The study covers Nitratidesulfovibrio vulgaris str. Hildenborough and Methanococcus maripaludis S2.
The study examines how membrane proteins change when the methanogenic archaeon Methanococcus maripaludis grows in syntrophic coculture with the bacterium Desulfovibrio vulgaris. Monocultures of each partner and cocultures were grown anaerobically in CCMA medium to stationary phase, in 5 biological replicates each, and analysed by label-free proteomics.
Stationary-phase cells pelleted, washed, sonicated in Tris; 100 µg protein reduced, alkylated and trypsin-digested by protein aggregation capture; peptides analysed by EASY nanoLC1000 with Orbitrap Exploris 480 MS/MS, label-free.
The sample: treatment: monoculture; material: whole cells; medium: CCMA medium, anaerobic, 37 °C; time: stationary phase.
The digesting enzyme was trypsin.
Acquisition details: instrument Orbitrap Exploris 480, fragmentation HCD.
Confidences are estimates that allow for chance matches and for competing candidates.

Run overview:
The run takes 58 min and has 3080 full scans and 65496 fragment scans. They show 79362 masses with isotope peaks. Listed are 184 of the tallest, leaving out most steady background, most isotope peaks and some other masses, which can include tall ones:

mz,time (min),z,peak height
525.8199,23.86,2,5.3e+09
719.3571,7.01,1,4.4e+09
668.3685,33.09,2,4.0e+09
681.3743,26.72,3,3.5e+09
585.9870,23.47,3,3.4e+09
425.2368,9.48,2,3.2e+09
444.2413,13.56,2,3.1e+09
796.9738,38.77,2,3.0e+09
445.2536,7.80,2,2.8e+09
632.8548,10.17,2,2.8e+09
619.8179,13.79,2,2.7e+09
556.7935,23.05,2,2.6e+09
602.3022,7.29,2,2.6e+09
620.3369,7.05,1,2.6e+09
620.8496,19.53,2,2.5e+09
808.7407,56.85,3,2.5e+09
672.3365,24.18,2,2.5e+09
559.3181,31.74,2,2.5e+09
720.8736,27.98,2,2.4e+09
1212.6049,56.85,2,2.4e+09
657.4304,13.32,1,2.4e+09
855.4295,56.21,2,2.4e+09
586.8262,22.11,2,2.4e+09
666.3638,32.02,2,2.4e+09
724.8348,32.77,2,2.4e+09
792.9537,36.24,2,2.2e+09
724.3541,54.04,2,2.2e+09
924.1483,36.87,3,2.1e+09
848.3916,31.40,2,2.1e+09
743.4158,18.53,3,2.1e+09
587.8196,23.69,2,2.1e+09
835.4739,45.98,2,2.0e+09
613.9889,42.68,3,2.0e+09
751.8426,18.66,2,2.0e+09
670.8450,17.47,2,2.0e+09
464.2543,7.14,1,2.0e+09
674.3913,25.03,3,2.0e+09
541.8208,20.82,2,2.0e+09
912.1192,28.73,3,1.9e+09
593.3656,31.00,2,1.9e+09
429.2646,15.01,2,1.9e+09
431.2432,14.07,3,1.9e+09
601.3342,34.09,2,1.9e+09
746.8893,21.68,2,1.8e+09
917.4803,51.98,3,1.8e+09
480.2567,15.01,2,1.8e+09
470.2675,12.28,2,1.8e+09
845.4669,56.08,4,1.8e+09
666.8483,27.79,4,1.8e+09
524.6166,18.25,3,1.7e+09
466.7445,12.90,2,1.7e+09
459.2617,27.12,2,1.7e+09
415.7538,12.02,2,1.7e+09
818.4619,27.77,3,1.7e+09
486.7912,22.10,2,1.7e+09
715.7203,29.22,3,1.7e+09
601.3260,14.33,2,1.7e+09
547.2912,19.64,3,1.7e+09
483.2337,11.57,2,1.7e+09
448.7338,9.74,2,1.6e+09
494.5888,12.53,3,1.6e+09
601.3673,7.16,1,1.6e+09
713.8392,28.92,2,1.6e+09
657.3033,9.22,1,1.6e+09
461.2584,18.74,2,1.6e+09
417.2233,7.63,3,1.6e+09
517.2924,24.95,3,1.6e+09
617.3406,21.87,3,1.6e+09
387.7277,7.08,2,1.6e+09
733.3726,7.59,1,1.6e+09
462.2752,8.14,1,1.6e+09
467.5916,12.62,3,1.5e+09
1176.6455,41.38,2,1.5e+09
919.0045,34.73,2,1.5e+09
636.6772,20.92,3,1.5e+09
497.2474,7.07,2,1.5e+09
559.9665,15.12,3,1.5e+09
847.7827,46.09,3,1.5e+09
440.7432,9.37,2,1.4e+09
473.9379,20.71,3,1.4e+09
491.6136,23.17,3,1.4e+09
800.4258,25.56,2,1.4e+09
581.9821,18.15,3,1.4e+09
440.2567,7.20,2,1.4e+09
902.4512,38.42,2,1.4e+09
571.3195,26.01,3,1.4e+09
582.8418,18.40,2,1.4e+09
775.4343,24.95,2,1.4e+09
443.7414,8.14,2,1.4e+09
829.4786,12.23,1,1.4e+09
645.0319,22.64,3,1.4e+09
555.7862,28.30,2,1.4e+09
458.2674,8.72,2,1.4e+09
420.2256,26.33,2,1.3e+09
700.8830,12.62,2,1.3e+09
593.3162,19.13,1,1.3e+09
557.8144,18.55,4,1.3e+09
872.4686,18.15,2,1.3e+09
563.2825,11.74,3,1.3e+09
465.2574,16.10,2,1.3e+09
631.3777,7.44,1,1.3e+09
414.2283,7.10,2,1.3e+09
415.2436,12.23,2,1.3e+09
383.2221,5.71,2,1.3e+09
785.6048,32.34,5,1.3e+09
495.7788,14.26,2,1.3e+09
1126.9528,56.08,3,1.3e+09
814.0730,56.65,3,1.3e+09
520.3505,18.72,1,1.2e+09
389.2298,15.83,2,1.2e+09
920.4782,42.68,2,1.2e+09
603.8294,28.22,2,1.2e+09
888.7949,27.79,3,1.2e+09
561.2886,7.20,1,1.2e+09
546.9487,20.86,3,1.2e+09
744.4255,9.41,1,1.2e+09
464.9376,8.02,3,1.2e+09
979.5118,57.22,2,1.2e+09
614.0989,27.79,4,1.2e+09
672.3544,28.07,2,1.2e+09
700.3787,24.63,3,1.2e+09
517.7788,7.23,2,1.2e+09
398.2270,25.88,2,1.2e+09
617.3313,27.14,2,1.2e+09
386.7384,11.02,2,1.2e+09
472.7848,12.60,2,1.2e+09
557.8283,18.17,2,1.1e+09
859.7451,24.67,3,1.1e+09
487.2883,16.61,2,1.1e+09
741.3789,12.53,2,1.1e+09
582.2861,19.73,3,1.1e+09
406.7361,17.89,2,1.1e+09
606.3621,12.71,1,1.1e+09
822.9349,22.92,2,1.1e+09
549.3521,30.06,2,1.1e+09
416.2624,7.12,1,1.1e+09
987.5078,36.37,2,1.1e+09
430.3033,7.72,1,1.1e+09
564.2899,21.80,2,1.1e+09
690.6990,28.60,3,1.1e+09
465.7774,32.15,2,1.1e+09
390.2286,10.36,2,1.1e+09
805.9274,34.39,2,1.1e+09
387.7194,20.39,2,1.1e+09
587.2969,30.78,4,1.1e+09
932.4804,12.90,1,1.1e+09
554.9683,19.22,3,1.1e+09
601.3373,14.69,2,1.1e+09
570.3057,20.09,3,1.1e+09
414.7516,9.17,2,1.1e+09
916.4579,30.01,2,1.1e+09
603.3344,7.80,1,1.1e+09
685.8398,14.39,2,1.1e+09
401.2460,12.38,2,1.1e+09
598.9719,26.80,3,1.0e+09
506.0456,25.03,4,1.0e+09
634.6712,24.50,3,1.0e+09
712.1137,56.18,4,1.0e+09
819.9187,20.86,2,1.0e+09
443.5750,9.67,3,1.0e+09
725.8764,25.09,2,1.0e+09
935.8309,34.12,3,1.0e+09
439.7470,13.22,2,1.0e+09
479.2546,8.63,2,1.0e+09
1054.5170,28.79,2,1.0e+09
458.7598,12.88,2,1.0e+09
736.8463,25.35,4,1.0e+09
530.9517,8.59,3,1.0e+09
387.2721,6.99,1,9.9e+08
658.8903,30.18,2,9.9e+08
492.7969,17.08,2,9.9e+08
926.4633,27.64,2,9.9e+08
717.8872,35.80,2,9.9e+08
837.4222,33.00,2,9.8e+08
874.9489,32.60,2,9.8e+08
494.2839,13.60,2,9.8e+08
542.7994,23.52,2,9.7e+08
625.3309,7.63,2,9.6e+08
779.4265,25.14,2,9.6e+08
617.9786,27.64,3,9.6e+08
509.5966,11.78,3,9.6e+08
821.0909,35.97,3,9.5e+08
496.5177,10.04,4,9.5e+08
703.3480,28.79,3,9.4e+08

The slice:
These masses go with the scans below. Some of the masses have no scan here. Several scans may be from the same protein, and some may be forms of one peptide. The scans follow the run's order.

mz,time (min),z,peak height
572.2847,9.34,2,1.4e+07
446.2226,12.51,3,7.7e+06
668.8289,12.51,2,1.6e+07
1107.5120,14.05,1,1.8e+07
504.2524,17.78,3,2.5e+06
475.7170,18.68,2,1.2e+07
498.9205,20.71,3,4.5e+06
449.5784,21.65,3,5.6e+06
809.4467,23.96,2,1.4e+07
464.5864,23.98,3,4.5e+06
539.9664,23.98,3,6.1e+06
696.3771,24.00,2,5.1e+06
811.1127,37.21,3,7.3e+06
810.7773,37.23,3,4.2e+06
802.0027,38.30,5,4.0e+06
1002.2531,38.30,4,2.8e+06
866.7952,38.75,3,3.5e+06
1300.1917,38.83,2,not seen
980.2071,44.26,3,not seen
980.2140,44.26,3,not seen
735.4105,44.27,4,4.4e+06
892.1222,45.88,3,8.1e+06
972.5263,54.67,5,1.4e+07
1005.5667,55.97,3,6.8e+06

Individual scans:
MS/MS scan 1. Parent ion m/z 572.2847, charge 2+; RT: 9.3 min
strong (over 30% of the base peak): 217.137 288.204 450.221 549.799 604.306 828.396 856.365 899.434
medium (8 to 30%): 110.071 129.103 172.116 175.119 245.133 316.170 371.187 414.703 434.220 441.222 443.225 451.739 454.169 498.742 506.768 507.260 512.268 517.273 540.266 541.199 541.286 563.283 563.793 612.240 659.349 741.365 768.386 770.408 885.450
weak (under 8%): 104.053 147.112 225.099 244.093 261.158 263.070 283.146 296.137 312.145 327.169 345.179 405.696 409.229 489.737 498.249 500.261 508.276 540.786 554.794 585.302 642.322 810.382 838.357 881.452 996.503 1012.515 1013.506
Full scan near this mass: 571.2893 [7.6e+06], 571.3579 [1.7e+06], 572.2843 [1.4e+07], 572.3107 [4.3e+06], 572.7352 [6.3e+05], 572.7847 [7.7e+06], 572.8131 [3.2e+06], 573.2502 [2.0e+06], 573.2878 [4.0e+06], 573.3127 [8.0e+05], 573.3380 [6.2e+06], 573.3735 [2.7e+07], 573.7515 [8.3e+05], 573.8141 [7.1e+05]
Interpretation: MIASHSGGDLR, near certain
From: Replication factor C large subunit (rfcL, Q6M0E9)
Ion assignments: 288.204 = y2, 899.434 = y9, 217.137 = a2, 604.306 = y6, 450.221 = y9(2+), 856.365 = b9, 828.396 = y8, 741.365 = y7, 371.187 = y7(2+), 245.133 = b2, 414.703 = y8(2+), 517.273 = y5, 443.225 = y4-NH3, 506.768 = y10(2+), 175.119 = y1, 110.071 = imm H, 563.283 = precursor-H2O(2+), 540.266 = b5, 512.268 = a5, 316.170 = b3, 104.053 = imm M, 225.099 = internal SH, 498.249 = y10-NH3(2+), 405.696 = y8-H2O(2+), 1012.515 = y10, 810.382 = y8-H2O, 296.137 = internal ASH, 838.357 = b9-H2O

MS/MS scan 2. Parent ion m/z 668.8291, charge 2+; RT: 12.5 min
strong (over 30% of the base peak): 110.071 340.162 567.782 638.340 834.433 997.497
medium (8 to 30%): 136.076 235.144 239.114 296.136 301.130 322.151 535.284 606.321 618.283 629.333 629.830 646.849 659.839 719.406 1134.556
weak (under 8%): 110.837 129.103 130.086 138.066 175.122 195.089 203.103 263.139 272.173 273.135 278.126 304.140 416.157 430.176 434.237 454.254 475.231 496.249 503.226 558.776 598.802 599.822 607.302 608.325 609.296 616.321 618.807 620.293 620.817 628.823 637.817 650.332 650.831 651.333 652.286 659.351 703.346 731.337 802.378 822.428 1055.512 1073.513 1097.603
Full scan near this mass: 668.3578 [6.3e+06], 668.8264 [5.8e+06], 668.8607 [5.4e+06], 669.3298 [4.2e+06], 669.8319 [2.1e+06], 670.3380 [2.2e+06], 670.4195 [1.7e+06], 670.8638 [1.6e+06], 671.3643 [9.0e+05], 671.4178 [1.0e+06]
Interpretation: TTHYDIATSATR, near certain
From: Replication factor C large subunit (rfcL, Q6M0E9)
Ion assignments: 567.782 = y10(2+), 997.497 = y9, 834.433 = y8, 110.071 = imm H, 340.162 = b3, 606.321 = y6, 719.406 = y7, 322.151 = b3-H2O, 535.284 = y5, 1134.556 = y10, 301.130 = internal HY, 239.114 = internal TH, 136.076 = imm Y, 273.135 = internal HY-CO, 503.226 = b4, 416.157 = internal HYD, 175.122 = y1, 475.231 = a4, 731.337 = b6, 434.237 = y4, 558.776 = y10-H2O(2+), 203.103 = b2, 609.296 = y11-H2O(2+), 802.378 = b7, 703.346 = a6

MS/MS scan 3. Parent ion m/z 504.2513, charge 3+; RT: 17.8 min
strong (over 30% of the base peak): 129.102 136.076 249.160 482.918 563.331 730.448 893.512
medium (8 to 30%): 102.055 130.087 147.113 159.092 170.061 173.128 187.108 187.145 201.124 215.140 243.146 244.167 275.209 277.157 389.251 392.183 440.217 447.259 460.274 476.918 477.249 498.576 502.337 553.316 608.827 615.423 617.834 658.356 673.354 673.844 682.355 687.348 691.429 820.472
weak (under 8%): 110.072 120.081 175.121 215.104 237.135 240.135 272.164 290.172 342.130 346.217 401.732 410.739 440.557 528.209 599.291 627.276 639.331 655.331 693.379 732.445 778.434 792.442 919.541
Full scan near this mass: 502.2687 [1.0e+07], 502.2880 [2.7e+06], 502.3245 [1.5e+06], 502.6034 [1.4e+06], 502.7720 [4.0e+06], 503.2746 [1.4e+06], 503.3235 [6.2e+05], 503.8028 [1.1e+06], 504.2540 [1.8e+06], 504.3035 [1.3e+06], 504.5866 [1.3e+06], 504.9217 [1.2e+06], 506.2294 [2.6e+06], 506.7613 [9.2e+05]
Interpretation: M(ox)EEWVEKYRPK, near certain
From: Replication factor C large subunit (rfcL, Q6M0E9)
Ion assignments: 482.918 = precursor-CH4SO(3+), 129.102 = y1-H2O, 136.076 = imm Y, 563.331 = y4, 147.113 = y1, 820.472 = y6, 691.429 = y5, 682.355 = y10(2+), 617.834 = y9(2+), 673.354 = y10-H2O(2+), 159.092 = imm W, 553.316 = y8(2+), 244.167 = y2, 102.055 = imm E, 498.576 = precursor-NH3(3+), 673.844 = y10-NH3(2+), 460.274 = y7(2+), 130.087 = y1-NH3, 608.827 = y9-H2O(2+), 528.209 = b4-CH4SO, 410.739 = y6(2+), 346.217 = y5(2+), 401.732 = y6-H2O(2+), 919.541 = y7, 342.130 = b3-CH4SO, 627.276 = b5-CH4SO

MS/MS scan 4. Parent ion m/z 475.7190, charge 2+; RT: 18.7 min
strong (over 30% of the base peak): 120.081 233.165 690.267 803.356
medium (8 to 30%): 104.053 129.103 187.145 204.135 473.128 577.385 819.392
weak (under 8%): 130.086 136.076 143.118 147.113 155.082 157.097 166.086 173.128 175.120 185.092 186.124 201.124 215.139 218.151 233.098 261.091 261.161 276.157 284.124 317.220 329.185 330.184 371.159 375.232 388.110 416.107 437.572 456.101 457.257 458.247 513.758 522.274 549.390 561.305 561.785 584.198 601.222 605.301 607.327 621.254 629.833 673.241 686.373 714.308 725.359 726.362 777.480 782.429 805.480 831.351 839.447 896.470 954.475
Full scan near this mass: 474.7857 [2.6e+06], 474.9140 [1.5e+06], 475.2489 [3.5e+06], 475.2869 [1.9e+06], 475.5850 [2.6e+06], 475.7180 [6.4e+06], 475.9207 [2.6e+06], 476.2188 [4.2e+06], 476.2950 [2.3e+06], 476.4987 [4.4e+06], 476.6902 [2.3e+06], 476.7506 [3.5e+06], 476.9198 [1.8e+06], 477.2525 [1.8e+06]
Interpretation: MEEWVEK, very likely
From: Replication factor C large subunit (rfcL, Q6M0E9)
Ion assignments: 129.103 = y1-H2O, 819.392 = y6, 104.053 = imm M, 147.113 = y1, 233.098 = a2, 130.086 = y1-NH3, 276.157 = y2, 561.305 = y4, 261.091 = b2

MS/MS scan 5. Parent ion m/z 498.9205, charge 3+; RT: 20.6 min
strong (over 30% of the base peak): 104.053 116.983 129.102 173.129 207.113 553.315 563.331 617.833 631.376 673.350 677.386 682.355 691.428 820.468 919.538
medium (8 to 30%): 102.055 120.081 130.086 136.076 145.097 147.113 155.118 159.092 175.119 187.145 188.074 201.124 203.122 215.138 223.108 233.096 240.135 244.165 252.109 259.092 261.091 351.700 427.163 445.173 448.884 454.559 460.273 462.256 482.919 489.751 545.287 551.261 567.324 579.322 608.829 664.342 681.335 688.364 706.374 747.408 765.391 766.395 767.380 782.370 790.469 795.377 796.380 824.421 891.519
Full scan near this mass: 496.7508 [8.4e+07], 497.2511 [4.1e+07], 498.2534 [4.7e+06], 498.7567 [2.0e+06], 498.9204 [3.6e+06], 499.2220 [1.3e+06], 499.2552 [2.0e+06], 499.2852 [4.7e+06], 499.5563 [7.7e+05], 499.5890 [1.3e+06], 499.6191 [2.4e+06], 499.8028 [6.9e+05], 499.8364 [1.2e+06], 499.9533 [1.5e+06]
Compared with scan 3, the neutral mass is about 15.99 Da lighter. Recurring here: that scan's y4, y5, y6, y7, y7(2+), y8(2+), y9(2+) and y10(2+).
Interpretation: MEEWVEKYRPK, near certain
From: Replication factor C large subunit (rfcL, Q6M0E9)
Ion assignments: 682.355 = y10(2+), 129.102 = y1-H2O, 104.053 = imm M, 820.468 = y6, 617.833 = y9(2+), 673.350 = y10-H2O(2+), 563.331 = y4, 553.315 = y8(2+), 691.428 = y5, 919.538 = y7, 233.096 = a2, 147.113 = y1, 159.092 = imm W, 608.829 = y9-H2O(2+), 130.086 = y1-NH3, 460.273 = y7(2+), 427.163 = internal EEW-H2O, 261.091 = b2, 445.173 = internal EEW, 244.165 = y2, 136.076 = imm Y, 102.055 = imm E, 259.092 = internal EE
Probable second peptide in the scan: SFKELTLSKDSLK/3 at m/z 499.29, with 462.256 = y4, 677.386 = y6, 706.374 = b6, 790.469 = y7, 891.519 = y8

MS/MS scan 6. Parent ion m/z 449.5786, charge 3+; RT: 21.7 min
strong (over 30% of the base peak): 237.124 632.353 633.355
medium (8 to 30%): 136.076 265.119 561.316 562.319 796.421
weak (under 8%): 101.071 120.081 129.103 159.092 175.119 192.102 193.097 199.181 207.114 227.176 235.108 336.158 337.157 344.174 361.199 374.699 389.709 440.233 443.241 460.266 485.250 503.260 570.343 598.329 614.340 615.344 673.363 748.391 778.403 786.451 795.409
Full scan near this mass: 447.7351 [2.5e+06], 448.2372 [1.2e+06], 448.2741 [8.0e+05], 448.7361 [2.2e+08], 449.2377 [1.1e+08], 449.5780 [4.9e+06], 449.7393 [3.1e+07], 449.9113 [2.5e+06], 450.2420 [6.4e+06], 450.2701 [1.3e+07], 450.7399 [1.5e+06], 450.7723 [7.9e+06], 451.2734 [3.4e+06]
Interpretation: no peptide assigned
Several fragments fit a peptide of similar m/z: TYATVWR/2 at m/z 448.74, with 175.119 = y1, 265.119 = b2, 336.158 = b3, 361.199 = y2, 460.266 = y3, 561.316 = y4, 632.353 = y5, 795.409 = y6

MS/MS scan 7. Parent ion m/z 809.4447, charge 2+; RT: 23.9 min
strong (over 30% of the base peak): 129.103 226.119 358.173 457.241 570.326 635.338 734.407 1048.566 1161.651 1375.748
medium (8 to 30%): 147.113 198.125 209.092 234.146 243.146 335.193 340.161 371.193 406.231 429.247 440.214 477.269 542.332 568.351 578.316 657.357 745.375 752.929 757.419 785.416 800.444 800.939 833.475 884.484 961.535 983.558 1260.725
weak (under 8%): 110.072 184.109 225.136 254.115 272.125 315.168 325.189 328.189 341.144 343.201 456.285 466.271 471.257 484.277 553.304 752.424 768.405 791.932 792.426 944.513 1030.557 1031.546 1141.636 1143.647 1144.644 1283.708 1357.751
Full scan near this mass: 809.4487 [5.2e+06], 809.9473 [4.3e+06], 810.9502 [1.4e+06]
Interpretation: NKDVISQVVGTAATSK, near certain
From: Replication factor C large subunit (rfcL, Q6M0E9)
Ion assignments: 1048.566 = y11, 1161.651 = y12, 358.173 = b3, 635.338 = y7, 457.241 = b4, 734.407 = y8, 129.103 = y1-H2O, 1375.748 = y14, 570.326 = b5, 226.119 = b2-NH3, 800.939 = precursor-NH3(2+), 243.146 = b2, 833.475 = y9, 1260.725 = y13, 961.535 = y10, 884.484 = b8, 477.269 = y5, 406.231 = y4, 335.193 = y3, 800.444 = precursor-H2O(2+), 983.558 = b9, 234.146 = y2, 542.332 = a5, 340.161 = b3-H2O, 429.247 = a4, 757.419 = a7, 147.113 = y1, 578.316 = y6, 657.357 = b6, 785.416 = b7, 440.214 = b4-NH3, 752.929 = y15(2+) isotope, 1030.557 = y11-H2O, 752.424 = y15(2+), 341.144 = b3-NH3, 1031.546 = y11-NH3, 553.304 = b5-NH3, 944.513 = y10-NH3, 315.168 = internal SQV, 225.136 = b2-H2O, 1283.708 = b13, 328.189 = internal DVI, 456.285 = internal KDVI, 1144.644 = y12-H2O isotope, 1143.647 = y12-H2O, 343.201 = internal KDV

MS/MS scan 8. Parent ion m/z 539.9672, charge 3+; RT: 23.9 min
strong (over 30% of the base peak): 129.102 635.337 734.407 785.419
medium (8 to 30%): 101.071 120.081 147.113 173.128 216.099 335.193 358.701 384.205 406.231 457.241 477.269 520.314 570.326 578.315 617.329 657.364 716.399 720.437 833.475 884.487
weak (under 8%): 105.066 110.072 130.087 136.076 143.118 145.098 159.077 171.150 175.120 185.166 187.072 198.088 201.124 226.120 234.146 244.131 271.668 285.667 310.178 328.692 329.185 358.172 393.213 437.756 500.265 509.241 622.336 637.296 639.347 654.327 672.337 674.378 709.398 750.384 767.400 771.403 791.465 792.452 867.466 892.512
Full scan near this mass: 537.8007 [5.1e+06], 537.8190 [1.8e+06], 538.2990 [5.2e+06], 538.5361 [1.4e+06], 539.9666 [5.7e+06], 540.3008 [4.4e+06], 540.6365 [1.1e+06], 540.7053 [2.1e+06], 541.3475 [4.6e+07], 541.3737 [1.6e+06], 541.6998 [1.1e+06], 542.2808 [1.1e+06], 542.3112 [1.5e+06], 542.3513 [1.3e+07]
Same neutral mass as scan 7, in a different charge state and at about the same time. Shared peaks include that scan's y2, y3, y4, y5, y6, y7, y8 and y9.
Interpretation: NKDVISQVVGTAATSK, near certain
From: Replication factor C large subunit (rfcL, Q6M0E9)
Ion assignments: 635.337 = y7, 734.407 = y8, 785.419 = b7, 129.102 = y1-H2O, 570.326 = b5, 457.241 = b4, 884.487 = b8, 833.475 = y9, 617.329 = y7-H2O, 578.315 = y6, 101.071 = imm Q, 716.399 = y8-H2O, 335.193 = y3, 477.269 = y5, 384.205 = b7-H2O(2+), 147.113 = y1, 173.128 = internal IS-CO, 216.099 = internal SQ, 358.701 = y8-H2O(2+), 406.231 = y4, 657.364 = b6, 639.347 = b6-H2O, 767.400 = b7-H2O, 234.146 = y2, 358.172 = b3, 130.087 = y1-NH3, 285.667 = b5(2+), 329.185 = b6(2+), 201.124 = internal IS, 159.077 = internal GT, 393.213 = b7(2+), 867.466 = b8-NH3, 226.120 = b2-NH3, 198.088 = internal SQ-H2O, 244.131 = internal KD

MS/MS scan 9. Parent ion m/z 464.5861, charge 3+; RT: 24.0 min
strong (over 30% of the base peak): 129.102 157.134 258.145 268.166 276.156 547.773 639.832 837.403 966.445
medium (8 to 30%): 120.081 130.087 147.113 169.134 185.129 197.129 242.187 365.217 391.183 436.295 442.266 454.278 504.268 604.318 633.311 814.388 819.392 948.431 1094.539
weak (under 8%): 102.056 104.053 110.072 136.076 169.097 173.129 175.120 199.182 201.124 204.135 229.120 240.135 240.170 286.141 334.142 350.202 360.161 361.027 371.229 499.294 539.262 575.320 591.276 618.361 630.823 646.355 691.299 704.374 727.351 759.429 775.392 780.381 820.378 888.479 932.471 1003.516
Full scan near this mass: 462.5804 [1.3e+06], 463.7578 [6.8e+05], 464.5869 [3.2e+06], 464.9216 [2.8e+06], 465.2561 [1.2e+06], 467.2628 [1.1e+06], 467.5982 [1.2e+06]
Interpretation: IALKEGFEIDEK, near certain
From: Replication factor C large subunit (rfcL, Q6M0E9)
Ion assignments: 129.102 = y1-H2O, 966.445 = y8, 157.134 = a2, 547.773 = y9(2+), 837.403 = y7, 276.156 = y2, 639.832 = y11(2+), 258.145 = y2-H2O, 185.129 = b2, 391.183 = y3, 604.318 = y10(2+), 1094.539 = y9, 948.431 = y8-H2O, 147.113 = y1, 504.268 = y4, 819.392 = y7-H2O, 120.081 = imm F, 633.311 = y5, 442.266 = internal ALKE, 130.087 = y1-NH3, 242.187 = internal LK, 539.262 = y9-NH3(2+), 102.056 = imm E, 201.124 = internal ID-CO, 780.381 = y6, 229.120 = internal ID, 888.479 = b8, 371.229 = internal LKE, 334.142 = internal EGF, 820.378 = y7-NH3, 630.823 = y11-H2O(2+)

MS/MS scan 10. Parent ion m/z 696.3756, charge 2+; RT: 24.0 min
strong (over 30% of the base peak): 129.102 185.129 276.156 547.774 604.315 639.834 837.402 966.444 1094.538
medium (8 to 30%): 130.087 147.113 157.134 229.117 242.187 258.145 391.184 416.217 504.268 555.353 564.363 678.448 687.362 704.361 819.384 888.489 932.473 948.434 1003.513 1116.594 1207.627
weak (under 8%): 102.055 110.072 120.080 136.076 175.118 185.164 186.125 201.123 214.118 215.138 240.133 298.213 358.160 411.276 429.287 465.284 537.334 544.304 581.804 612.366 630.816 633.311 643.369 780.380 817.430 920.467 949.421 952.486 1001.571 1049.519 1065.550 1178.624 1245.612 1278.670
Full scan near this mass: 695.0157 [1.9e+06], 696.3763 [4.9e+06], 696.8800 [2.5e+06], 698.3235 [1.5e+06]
The same neutral mass as scan 9, at another charge and at about the same time. Shared peaks include scan 9's y5, y6, y7, y8, y9, y9(2+), y10(2+) and y11(2+).
Interpretation: IALKEGFEIDEK, near certain
From: Replication factor C large subunit (rfcL, Q6M0E9)
Ion assignments: 129.102 = y1-H2O, 966.444 = y8, 837.402 = y7, 1094.538 = y9, 185.129 = b2, 604.315 = y10(2+), 276.156 = y2, 547.774 = y9(2+), 639.834 = y11(2+), 258.145 = y2-H2O, 157.134 = a2, 147.113 = y1, 242.187 = internal LK, 1207.627 = y10, 391.184 = y3, 1116.594 = b10, 948.434 = y8-H2O, 555.353 = b5, 888.489 = b8, 504.268 = y4, 130.087 = y1-NH3, 819.384 = y7-H2O, 229.117 = internal ID, 298.213 = b3, 1278.670 = y11, 1001.571 = b9, 780.380 = y6, 633.311 = y5, 102.055 = imm E, 120.080 = imm F, 201.123 = internal ID-CO, 949.421 = y8-NH3, 358.160 = internal EID

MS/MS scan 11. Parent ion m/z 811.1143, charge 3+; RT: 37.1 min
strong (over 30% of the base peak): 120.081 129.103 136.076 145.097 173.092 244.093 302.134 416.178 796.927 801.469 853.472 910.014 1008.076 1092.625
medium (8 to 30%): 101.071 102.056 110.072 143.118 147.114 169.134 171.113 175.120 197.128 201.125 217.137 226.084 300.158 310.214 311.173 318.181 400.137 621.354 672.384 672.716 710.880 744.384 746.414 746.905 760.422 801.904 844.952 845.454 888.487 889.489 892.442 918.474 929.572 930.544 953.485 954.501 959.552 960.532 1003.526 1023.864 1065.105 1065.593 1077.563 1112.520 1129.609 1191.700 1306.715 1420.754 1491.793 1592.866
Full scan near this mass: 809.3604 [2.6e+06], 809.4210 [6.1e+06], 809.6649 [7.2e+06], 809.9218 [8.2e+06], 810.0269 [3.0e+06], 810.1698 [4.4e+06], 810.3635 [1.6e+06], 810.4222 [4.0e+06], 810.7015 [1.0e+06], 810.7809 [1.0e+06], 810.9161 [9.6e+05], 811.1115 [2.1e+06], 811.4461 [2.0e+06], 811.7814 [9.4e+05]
Interpretation: TAENPVILTANDVYKPALMTLR selected as M+1, near certain
From: Replication factor C large subunit (rfcL, Q6M0E9)
Ion assignments: 1008.076 = y18(2+), 801.469 = y7, 910.014 = y16(2+), 853.472 = y15(2+), 173.092 = b2, 796.927 = y14(2+), 145.097 = a2, 1092.625 = y9, 136.076 = imm Y, 302.134 = b3, 416.178 = b4, 244.093 = internal EN, 197.128 = internal PV, 169.134 = internal PV-CO, 175.120 = y1, 929.572 = y8, 310.214 = internal PVI, 959.552 = y17(2+), 746.414 = y13(2+), 226.084 = internal EN-H2O, 1065.105 = y19(2+), 845.454 = y15-NH3(2+) isotope, 1420.754 = y12, 1491.793 = y13, 1191.700 = y10, 1306.715 = y11, 102.056 = imm E, 1592.866 = y14, 844.952 = y15-NH3(2+), 710.880 = y12(2+), 311.173 = internal NPV, 1129.609 = y20(2+)

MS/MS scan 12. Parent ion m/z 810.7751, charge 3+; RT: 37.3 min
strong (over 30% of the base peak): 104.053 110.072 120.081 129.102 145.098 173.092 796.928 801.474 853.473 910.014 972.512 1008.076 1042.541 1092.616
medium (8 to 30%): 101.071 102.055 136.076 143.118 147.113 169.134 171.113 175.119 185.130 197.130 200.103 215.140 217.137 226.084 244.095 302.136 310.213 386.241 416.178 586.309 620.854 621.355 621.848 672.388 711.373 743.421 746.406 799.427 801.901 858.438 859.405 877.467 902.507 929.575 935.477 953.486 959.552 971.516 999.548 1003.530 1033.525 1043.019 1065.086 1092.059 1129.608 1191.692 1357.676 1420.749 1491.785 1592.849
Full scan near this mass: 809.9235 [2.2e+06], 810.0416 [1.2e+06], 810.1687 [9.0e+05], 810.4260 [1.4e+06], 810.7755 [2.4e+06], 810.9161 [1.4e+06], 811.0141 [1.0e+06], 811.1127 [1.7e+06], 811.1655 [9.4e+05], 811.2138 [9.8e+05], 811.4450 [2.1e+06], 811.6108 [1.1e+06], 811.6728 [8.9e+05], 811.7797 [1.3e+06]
Interpretation: TAENPVILTANDVYKPALMTLR, near certain
From: Replication factor C large subunit (rfcL, Q6M0E9)
Ion assignments: 1008.076 = y18(2+), 853.473 = y15(2+), 910.014 = y16(2+), 801.474 = y7, 796.928 = y14(2+), 173.092 = b2, 1092.616 = y9, 145.098 = a2, 104.053 = imm M, 169.134 = internal PV-CO, 136.076 = imm Y, 959.552 = y17(2+), 746.406 = y13(2+), 310.213 = internal PVI, 302.136 = b3, 197.130 = internal PV, 244.095 = internal EN, 929.575 = y8, 416.178 = b4, 175.119 = y1, 1420.749 = y12, 1191.692 = y10, 1065.086 = y19(2+), 1491.785 = y13, 185.130 = internal AL, 102.055 = imm E, 999.548 = y18-NH3(2+), 215.140 = internal LT, 226.084 = internal EN-H2O, 1592.849 = y14, 1129.608 = y20(2+)

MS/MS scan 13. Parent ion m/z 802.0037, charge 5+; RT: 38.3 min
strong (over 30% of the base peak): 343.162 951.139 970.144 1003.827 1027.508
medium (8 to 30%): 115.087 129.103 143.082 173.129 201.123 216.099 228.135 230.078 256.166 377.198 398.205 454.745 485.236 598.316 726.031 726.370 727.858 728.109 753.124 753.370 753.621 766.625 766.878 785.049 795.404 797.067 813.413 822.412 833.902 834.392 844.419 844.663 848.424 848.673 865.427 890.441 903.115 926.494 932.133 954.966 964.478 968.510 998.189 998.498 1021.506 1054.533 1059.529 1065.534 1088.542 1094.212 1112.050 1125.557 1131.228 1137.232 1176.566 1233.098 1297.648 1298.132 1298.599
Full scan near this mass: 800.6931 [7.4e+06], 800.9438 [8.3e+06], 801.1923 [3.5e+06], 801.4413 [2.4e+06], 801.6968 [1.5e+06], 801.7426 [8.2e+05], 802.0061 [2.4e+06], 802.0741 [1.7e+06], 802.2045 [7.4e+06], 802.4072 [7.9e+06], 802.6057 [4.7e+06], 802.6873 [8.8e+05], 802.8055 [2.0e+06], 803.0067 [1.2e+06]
Interpretation: AAINDLQSLATGGSIEIEDAKELPDRDSEKSIFDAMR, near certain
From: Replication factor C large subunit (rfcL, Q6M0E9)
Ion assignments: 970.144 = y26(3+), 1003.827 = y27(3+), 1027.508 = y28(3+), 951.139 = y25(3+), 343.162 = internal IND, 726.370 = b7, 795.404 = b8-H2O, 813.413 = b8, 865.427 = y22(3+), 485.236 = b5, 173.129 = internal SL-CO, 1176.566 = y20(2+), 201.123 = internal SL, 377.198 = y3, 727.858 = y12(2+), 833.902 = y14(2+), 143.082 = b2, 903.115 = y23(3+), 822.412 = y21(3+), 1233.098 = y21(2+), 1298.599 = y11, 115.087 = a2, 1054.533 = y18(2+), 1094.212 = y30(3+), 1297.648 = y22(2+), 890.441 = y15(2+), 1112.050 = y19(2+), 256.166 = b3, 932.133 = y24(3+), 228.135 = internal IN, 954.966 = y16(2+), 926.494 = b9, 216.099 = internal QS, 230.078 = internal ND, 598.316 = b6

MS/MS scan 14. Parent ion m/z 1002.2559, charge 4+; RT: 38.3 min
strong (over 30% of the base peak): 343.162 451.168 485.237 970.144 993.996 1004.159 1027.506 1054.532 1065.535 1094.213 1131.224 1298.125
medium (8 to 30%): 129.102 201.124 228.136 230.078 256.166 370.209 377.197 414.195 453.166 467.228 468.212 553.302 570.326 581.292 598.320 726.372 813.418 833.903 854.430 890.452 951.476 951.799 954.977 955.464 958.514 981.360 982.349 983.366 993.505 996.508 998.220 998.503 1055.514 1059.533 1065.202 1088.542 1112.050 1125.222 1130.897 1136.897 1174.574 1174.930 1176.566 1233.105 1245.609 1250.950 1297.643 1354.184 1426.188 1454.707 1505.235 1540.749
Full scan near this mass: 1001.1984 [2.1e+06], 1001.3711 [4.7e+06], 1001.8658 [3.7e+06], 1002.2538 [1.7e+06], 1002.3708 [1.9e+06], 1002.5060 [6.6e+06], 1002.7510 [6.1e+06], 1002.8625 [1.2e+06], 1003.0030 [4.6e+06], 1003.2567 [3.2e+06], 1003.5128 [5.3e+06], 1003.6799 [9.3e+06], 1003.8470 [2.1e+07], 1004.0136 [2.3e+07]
Same neutral mass as scan 13, in a different charge state and at about the same time. Shared peaks include that scan's y18(2+), y19(2+), y20(2+), y21(2+), y22(2+), y26(3+), y28(3+) and y30(3+).
Interpretation: AAINDLQSLATGGSIEIEDAKELPDRDSEKSIFDAMR, near certain
From: Replication factor C large subunit (rfcL, Q6M0E9)
Ion assignments: 1027.506 = y28(3+), 1065.535 = y29(3+) isotope, 1094.213 = y30(3+), 485.237 = b5, 970.144 = y26(3+), 343.162 = internal IND, 1054.532 = y18(2+), 1297.643 = y22(2+), 1065.202 = y29(3+), 1136.897 = y31(3+), 1454.707 = y12, 1505.235 = y27(2+), 1540.749 = y28(2+), 377.197 = y3, 1233.105 = y21(2+), 468.212 = b5-NH3, 1176.566 = y20(2+), 598.320 = b6, 890.452 = y15(2+), 256.166 = b3, 1174.574 = y32(3+), 833.903 = y14(2+), 1112.050 = y19(2+), 1250.950 = y34(3+), 726.372 = b7, 230.078 = internal ND, 581.292 = b6-NH3, 813.418 = b8, 201.124 = internal SL, 228.136 = internal IN, 1354.184 = y23(2+), 570.326 = a6, 1426.188 = y25(2+), 370.209 = b4, 954.977 = y16(2+), 467.228 = b5-H2O

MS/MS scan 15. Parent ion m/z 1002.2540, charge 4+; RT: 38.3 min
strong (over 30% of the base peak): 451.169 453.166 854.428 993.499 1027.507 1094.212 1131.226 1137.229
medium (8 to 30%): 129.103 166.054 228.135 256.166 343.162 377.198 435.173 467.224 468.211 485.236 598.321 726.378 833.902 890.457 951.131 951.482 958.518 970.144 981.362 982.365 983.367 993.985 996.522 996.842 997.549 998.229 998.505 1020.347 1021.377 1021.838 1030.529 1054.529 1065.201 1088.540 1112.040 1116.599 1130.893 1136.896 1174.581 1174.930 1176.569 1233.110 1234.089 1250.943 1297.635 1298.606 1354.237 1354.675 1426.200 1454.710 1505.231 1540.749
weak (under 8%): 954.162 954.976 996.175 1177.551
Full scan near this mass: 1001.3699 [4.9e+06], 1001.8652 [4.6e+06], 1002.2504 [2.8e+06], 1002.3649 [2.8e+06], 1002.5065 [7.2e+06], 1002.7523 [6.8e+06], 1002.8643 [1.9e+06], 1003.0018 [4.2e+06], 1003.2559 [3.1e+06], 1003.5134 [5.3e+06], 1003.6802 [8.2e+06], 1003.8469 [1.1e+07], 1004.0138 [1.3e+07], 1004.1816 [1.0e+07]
Same neutral mass as scan 13, in a different charge state and at about the same time. Shared peaks include scan 13's y19(2+), y20(2+), y21(2+), y22(2+), y25(3+), y26(3+), y28(3+) and y30(3+).
Interpretation: AAINDLQSLATGGSIEIEDAKELPDRDSEKSIFDAMR, near certain
From: Replication factor C large subunit (rfcL, Q6M0E9)
Ion assignments: 1027.507 = y28(3+), 1137.229 = y31(3+) isotope, 1094.212 = y30(3+), 485.236 = b5, 970.144 = y26(3+), 1065.201 = y29(3+), 343.162 = internal IND, 1454.710 = y12, 1297.635 = y22(2+), 1054.529 = y18(2+), 1505.231 = y27(2+), 1136.896 = y31(3+), 1298.606 = y11, 377.198 = y3, 1176.569 = y20(2+), 1233.110 = y21(2+), 598.321 = b6, 1540.749 = y28(2+), 256.166 = b3, 833.902 = y14(2+), 1174.581 = y32(3+), 468.211 = b5-NH3, 1354.675 = b26(2+), 1250.943 = y34(3+), 1426.200 = y25(2+), 997.549 = b10, 228.135 = internal IN, 1112.040 = y19(2+), 726.378 = b7, 951.131 = y25(3+), 467.224 = b5-H2O, 954.976 = y16(2+)

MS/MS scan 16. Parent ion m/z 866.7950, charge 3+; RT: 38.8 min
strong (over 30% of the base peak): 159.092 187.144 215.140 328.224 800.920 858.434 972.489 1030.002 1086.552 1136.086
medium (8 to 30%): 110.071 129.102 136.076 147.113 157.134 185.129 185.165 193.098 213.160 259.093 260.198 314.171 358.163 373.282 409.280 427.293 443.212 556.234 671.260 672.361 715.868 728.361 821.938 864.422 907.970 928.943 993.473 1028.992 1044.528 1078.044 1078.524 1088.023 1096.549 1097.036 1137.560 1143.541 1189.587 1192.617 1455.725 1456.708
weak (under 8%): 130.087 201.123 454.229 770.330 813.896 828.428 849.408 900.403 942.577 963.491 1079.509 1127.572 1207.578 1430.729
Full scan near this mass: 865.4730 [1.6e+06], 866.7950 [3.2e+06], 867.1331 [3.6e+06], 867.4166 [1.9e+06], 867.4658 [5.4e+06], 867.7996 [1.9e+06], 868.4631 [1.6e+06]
Interpretation: TLIVLDEVDGLSGNDDRGGVAEIIK, near certain
From: Replication factor C large subunit (rfcL, Q6M0E9)
Ion assignments: 215.140 = b2, 1030.002 = y20(2+), 1086.552 = y21(2+), 328.224 = b3, 187.144 = y3(2+), 1136.086 = y22(2+), 800.920 = y16(2+), 858.434 = y17(2+), 972.489 = y19(2+), 907.970 = y18(2+), 427.293 = b4, 1192.617 = y23(2+), 129.102 = y1-H2O, 185.165 = internal IV-CO, 147.113 = y1, 213.160 = internal IV, 260.198 = y2, 715.868 = y14(2+), 358.163 = internal LDE, 314.171 = internal AEI, 373.282 = y3, 409.280 = b4-H2O, 201.123 = internal LS, 1430.729 = y14, 963.491 = y19-H2O(2+), 1127.572 = y22-NH3(2+), 942.577 = y9, 130.087 = y1-NH3

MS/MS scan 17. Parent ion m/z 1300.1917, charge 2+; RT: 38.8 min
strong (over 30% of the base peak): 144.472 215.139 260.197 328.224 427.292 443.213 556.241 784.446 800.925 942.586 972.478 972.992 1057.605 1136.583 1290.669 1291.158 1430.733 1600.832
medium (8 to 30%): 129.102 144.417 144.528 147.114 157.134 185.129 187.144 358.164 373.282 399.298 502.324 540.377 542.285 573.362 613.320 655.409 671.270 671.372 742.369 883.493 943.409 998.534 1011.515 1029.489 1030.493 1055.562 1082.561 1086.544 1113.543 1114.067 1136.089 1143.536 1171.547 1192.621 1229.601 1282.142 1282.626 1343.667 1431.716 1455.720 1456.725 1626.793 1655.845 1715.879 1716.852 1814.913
Interpretation: TLIVLDEVDGLSGNDDRGGVAEIIK selected as M+1, near certain
From: Replication factor C large subunit (rfcL, Q6M0E9)
Ion assignments: 328.224 = b3, 1291.158 = precursor-NH3(2+), 427.292 = b4, 215.139 = b2, 1600.832 = y16, 1290.669 = precursor-H2O(2+), 784.446 = b7, 1430.733 = y14, 972.478 = y19(2+), 942.586 = y9, 1136.583 = y22(2+) isotope, 1057.605 = y10, 800.925 = y16(2+), 260.197 = y2, 129.102 = y1-H2O, 998.534 = b9, 373.282 = y3, 1086.544 = y21(2+), 1715.879 = y17, 655.409 = b6, 147.114 = y1, 1136.089 = y22(2+), 540.377 = b5, 187.144 = a2, 1055.562 = b10, 1192.621 = y23(2+), 573.362 = y5, 502.324 = y4, 358.164 = internal LDE, 399.298 = a4, 1113.543 = b22(2+), 1814.913 = y18

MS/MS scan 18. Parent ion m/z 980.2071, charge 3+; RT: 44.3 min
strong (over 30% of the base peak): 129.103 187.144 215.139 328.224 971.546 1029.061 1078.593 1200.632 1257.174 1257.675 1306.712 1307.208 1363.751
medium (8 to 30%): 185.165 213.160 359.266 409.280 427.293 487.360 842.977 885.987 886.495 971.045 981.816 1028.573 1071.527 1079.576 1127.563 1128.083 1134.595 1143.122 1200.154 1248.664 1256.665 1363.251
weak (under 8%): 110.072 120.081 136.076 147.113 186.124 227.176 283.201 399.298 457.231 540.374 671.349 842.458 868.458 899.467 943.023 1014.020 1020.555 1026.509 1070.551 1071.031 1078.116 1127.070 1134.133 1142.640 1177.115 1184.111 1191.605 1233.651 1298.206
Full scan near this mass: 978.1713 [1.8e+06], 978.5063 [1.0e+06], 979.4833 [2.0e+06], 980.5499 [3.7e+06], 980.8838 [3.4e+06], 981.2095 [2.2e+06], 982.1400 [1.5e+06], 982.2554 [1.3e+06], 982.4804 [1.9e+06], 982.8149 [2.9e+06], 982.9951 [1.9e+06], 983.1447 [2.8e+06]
Relative to scan 16, the neutral mass is about 340.24 Da heavier. The peaks in common include scan 16's b2, b3, b4 and y1. Shifted by that mass, divided by the ion's charge: that scan's y14(2+) to 885.987 (y17(2+) here), y16(2+) to 971.045 (y19(2+) here), y17(2+) to 1028.573 (y20(2+) here), y21(2+) to 1256.665 (y24(2+) here).
Interpretation: TLIVLDEVDGLSGNDDRGGVAEIIKVLK, very likely
From: Replication factor C large subunit (rfcL, Q6M0E9)
Ion assignments: 215.139 = b2, 328.224 = b3, 187.144 = a2, 129.103 = y1-H2O, 427.293 = b4, 886.495 = y17(2+) isotope, 971.045 = y19(2+), 1028.573 = y20(2+), 1256.665 = y24(2+), 885.987 = y17(2+), 409.280 = b4-H2O, 487.360 = y4, 359.266 = y3, 1191.605 = y23-NH3(2+), 457.231 = internal VLDE, 147.113 = y1, 399.298 = a4, 540.374 = b5

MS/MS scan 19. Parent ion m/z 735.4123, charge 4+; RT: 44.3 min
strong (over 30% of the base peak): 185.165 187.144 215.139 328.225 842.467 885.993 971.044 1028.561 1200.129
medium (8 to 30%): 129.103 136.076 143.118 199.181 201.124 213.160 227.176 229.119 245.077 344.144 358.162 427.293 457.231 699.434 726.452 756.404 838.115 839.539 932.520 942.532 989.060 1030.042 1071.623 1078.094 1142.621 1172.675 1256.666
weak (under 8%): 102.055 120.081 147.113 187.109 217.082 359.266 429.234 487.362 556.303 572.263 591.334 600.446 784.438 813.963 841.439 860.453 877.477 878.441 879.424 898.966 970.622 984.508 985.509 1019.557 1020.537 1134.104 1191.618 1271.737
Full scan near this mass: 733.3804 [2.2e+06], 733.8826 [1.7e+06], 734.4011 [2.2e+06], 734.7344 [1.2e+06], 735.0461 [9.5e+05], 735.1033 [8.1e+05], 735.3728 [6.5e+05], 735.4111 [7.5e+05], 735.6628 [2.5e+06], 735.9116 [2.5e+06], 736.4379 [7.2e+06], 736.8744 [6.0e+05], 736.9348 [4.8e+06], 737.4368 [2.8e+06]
The same neutral mass as scan 18, at another charge and at about the same time. The peaks in common include scan 18's b4, y1, y3, y4, y17(2+), y19(2+), y20(2+) and y24(2+).
Interpretation: TLIVLDEVDGLSGNDDRGGVAEIIKVLK, near certain
From: Replication factor C large subunit (rfcL, Q6M0E9)
Ion assignments: 1028.561 = y20(2+), 885.993 = y17(2+), 215.139 = b2, 187.144 = a2, 971.044 = y19(2+), 328.225 = b3, 185.165 = internal IV-CO, 1200.129 = y23(2+), 842.467 = y16(2+), 1078.094 = y21(2+), 213.160 = internal IV, 245.077 = internal DE, 358.162 = internal LDE, 427.293 = b4, 129.103 = y1-H2O, 1256.666 = y24(2+), 457.231 = internal VLDE, 942.532 = y18(2+), 229.119 = internal LD, 199.181 = internal LI-CO, 1142.621 = y22(2+), 201.124 = internal LS, 227.176 = internal LI, 344.144 = internal DEV, 699.434 = y13(2+), 838.115 = y24(3+), 813.963 = y15(2+), 359.266 = y3, 1019.557 = y20-H2O(2+), 217.082 = internal DE-CO, 487.362 = y4, 1134.104 = y22-NH3(2+), 877.477 = y17-NH3(2+), 147.113 = y1, 102.055 = imm E, 1191.618 = y23-NH3(2+), 600.446 = y5

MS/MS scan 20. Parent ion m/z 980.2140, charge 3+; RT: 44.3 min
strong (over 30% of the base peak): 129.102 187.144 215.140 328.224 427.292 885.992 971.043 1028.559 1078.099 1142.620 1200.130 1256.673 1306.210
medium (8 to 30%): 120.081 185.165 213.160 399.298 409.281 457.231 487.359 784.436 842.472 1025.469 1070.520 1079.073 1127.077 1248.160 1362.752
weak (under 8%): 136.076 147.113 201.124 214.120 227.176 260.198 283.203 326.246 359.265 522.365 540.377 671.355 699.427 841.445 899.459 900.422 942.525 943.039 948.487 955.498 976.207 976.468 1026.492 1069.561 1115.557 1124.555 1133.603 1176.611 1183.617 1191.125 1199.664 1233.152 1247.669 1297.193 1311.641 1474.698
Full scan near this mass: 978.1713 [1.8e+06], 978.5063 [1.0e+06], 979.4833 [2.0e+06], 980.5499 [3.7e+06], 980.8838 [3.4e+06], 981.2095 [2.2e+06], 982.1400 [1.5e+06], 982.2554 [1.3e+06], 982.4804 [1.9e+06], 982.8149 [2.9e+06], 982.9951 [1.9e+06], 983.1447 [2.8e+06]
The same neutral mass as scan 19, at another charge and at about the same time. Recurring here: that scan's y17(2+), y18(2+), y19(2+), y20(2+), y21(2+), y22(2+), y23(2+) and y24(2+).
Interpretation: TLIVLDEVDGLSGNDDRGGVAEIIKVLK, near certain
From: Replication factor C large subunit (rfcL, Q6M0E9)
Ion assignments: 1256.673 = y24(2+), 215.140 = b2, 328.224 = b3, 1200.130 = y23(2+), 971.043 = y19(2+), 1306.210 = y25(2+), 187.144 = a2, 1028.559 = y20(2+), 427.292 = b4, 1142.620 = y22(2+), 1078.099 = y21(2+), 885.992 = y17(2+), 129.102 = y1-H2O, 1362.752 = y26(2+), 185.165 = internal IV-CO, 213.160 = internal IV, 842.472 = y16(2+), 1248.160 = y24-NH3(2+), 409.281 = b4-H2O, 487.359 = y4, 399.298 = a4, 784.436 = b7, 457.231 = internal VLDE, 1191.125 = y23-H2O(2+), 1247.669 = y24-H2O(2+), 359.265 = y3, 147.113 = y1, 260.198 = y2, 942.525 = y18(2+), 201.124 = internal LS, 540.377 = b5, 1133.603 = y22-H2O(2+), 699.427 = y13(2+), 522.365 = b5-H2O, 214.120 = internal GGV, 326.246 = internal LIV, 1297.193 = y25-H2O(2+), 227.176 = internal LI

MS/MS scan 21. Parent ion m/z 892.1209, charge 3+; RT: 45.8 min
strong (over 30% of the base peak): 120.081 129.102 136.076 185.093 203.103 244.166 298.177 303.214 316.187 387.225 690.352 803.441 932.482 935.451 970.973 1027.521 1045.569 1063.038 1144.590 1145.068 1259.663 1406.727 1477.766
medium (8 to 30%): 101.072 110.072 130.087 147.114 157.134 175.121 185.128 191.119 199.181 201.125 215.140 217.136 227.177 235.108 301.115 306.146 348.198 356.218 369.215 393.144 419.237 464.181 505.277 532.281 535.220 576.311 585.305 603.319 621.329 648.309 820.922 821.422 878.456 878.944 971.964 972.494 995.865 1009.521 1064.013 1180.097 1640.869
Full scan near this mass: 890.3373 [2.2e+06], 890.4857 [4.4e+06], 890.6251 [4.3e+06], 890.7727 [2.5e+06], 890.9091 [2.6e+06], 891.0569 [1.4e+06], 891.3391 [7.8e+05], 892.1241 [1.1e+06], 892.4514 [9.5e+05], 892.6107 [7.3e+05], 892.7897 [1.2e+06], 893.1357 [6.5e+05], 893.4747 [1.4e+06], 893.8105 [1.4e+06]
Interpretation: TTLAYAIANDYAFDVIELNASDKR, near certain
From: Replication factor C large subunit (rfcL, Q6M0E9)
Ion assignments: 970.973 = y17(2+), 298.177 = b3-H2O, 932.482 = y8, 1045.569 = y9, 1063.038 = y19(2+), 1027.521 = y18(2+), 1259.663 = y11, 303.214 = y2, 136.076 = imm Y, 1406.727 = y12, 387.225 = b4, 316.187 = b3, 803.441 = y7, 120.081 = imm F, 690.352 = y6, 185.093 = b2-H2O, 1477.766 = y13, 935.451 = y16(2+), 203.103 = b2, 821.422 = y14(2+) isotope, 603.319 = b6-H2O, 356.218 = internal IEL, 235.108 = internal AY, 576.311 = y5, 1180.097 = y21(2+), 820.922 = y14(2+), 185.128 = internal LA, 301.115 = internal AND, 306.146 = internal AYA, 175.121 = y1, 505.277 = y4, 621.329 = b6, 157.134 = internal LA-CO, 532.281 = b5-H2O, 369.215 = b4-H2O, 215.140 = internal TL, 464.181 = internal ANDY, 393.144 = internal NDY

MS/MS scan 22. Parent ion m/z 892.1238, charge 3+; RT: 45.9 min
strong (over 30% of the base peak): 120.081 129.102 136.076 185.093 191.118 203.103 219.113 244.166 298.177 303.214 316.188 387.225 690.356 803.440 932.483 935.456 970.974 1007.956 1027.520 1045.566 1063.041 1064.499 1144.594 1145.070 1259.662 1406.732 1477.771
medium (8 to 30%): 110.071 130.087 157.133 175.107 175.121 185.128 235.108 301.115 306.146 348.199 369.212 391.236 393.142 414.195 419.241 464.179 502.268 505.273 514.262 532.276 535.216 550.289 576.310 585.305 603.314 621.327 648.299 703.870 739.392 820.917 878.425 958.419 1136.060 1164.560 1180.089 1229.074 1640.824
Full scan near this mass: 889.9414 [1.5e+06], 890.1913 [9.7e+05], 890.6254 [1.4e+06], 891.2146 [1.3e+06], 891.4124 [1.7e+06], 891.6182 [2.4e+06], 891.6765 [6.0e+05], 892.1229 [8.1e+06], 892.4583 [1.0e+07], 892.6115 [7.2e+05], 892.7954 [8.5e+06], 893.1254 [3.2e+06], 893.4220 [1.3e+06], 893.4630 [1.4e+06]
Same precursor as scan 21 and at about the same time. Shared peaks include scan 21's y12, y13, y14(2+), y16(2+), y17(2+), y18(2+), y19(2+) and y21(2+).
Interpretation: TTLAYAIANDYAFDVIELNASDKR, near certain
From: Replication factor C large subunit (rfcL, Q6M0E9)
Ion assignments: 970.974 = y17(2+), 298.177 = b3-H2O, 1027.520 = y18(2+), 1063.041 = y19(2+), 932.483 = y8, 191.118 = internal AF-CO, 1045.566 = y9, 120.081 = imm F, 1406.732 = y12, 303.214 = y2, 1259.662 = y11, 387.225 = b4, 935.456 = y16(2+), 690.356 = y6, 316.188 = b3, 185.093 = b2-H2O, 803.440 = y7, 203.103 = b2, 136.076 = imm Y, 219.113 = internal AF, 1477.771 = y13, 235.108 = internal AY, 1180.089 = y21(2+), 820.917 = y14(2+), 603.314 = b6-H2O, 576.310 = y5, 306.146 = internal AYA, 464.179 = internal ANDY, 505.273 = y4, 621.327 = b6, 369.212 = b4-H2O, 532.276 = b5-H2O, 185.128 = internal LA, 301.115 = internal AND, 175.121 = y1, 739.392 = y13(2+), 1640.824 = y14, 157.133 = internal LA-CO, 703.870 = y12(2+), 175.107 = a2, 550.289 = b5, 1136.060 = y20-NH3(2+), 393.142 = internal NDY

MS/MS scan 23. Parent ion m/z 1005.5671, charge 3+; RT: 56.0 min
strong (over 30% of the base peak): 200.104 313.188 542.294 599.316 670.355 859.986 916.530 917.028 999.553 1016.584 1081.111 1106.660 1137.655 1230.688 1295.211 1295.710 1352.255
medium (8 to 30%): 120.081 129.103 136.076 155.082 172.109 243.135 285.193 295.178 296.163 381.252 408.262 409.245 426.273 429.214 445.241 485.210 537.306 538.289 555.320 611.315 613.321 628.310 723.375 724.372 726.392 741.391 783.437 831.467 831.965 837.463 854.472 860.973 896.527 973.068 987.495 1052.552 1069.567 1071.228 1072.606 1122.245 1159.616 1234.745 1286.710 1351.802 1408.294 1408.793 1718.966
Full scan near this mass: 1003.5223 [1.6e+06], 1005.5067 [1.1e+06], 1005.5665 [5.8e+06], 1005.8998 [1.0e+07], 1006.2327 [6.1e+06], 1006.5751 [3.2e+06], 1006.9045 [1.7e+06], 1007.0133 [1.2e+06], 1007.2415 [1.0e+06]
Interpretation: QALIEWIESIIGGQNQKPILLAGPPGSGK, near certain
From: Replication factor C large subunit (rfcL, Q6M0E9)
Ion assignments: 313.188 = b3, 1295.710 = y25(2+) isotope, 1106.660 = y12, 1081.111 = y22(2+), 599.316 = y7, 542.294 = y6, 1230.688 = y24(2+), 1137.655 = y23(2+), 917.028 = y19(2+) isotope, 200.104 = b2, 1295.211 = y25(2+), 999.553 = precursor-H2O(3+), 859.986 = y18(2+), 670.355 = y8, 1016.584 = y21(2+), 916.530 = y19(2+), 538.289 = b5-NH3, 129.103 = y1-H2O, 783.437 = y9, 409.245 = b4-NH3, 724.372 = b6-NH3, 1408.793 = y27(2+) isotope, 426.273 = b4, 243.135 = internal IE, 973.068 = y20(2+), 741.391 = b6, 537.306 = b5-H2O, 172.109 = a2, 896.527 = y10, 1234.745 = y13, 555.320 = b5, 831.965 = y17(2+) isotope, 429.214 = internal IEW, 155.082 = internal GP, 1718.966 = y18, 445.241 = y5, 295.178 = b3-H2O, 831.467 = y17(2+), 296.163 = b3-NH3, 285.193 = a3, 1408.294 = y27(2+), 408.262 = b4-H2O, 854.472 = b7, 1052.552 = b9-H2O

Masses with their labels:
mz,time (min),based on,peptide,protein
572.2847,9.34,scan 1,MIASHSGGDLR,rfcL
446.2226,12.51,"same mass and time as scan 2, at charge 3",TTHYDIATSATR,rfcL
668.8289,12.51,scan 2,TTHYDIATSATR,rfcL
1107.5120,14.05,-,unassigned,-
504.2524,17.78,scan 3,M(ox)EEWVEKYRPK,rfcL
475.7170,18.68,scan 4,MEEWVEK,rfcL
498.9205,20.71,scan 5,MEEWVEKYRPK,rfcL
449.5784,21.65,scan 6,unassigned,-
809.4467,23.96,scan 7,NKDVISQVVGTAATSK,rfcL
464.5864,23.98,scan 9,IALKEGFEIDEK,rfcL
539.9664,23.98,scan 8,NKDVISQVVGTAATSK,rfcL
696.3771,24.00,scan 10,IALKEGFEIDEK,rfcL
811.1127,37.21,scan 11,TAENPVILTANDVYKPALMTLR selected as M+1,rfcL
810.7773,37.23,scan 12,TAENPVILTANDVYKPALMTLR,rfcL
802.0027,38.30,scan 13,AAINDLQSLATGGSIEIEDAKELPDRDSEKSIFDAMR,rfcL
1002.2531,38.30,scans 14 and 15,AAINDLQSLATGGSIEIEDAKELPDRDSEKSIFDAMR,rfcL
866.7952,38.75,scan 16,TLIVLDEVDGLSGNDDRGGVAEIIK,rfcL
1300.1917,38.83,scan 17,TLIVLDEVDGLSGNDDRGGVAEIIK selected as M+1,rfcL
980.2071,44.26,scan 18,TLIVLDEVDGLSGNDDRGGVAEIIKVLK,rfcL
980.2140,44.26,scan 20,TLIVLDEVDGLSGNDDRGGVAEIIKVLK,rfcL
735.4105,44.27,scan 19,TLIVLDEVDGLSGNDDRGGVAEIIKVLK,rfcL
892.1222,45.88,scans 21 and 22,TTLAYAIANDYAFDVIELNASDKR,rfcL
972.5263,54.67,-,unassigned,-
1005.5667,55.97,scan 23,QALIEWIESIIGGQNQKPILLAGPPGSGK,rfcL

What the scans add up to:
- Scans 1, 2, 3, 4, 5, 7, 8, 9, 10, 11, 12, 13, 14, 15, 16, 17, 18, 19, 20, 21, 22 and 23: 12 peptides of Replication factor C large subunit (rfcL, Q6M0E9). These scans cover residues 1-11, 24-92, 99-148, 171-182, 186-233 and 238-249 of its 486 residues.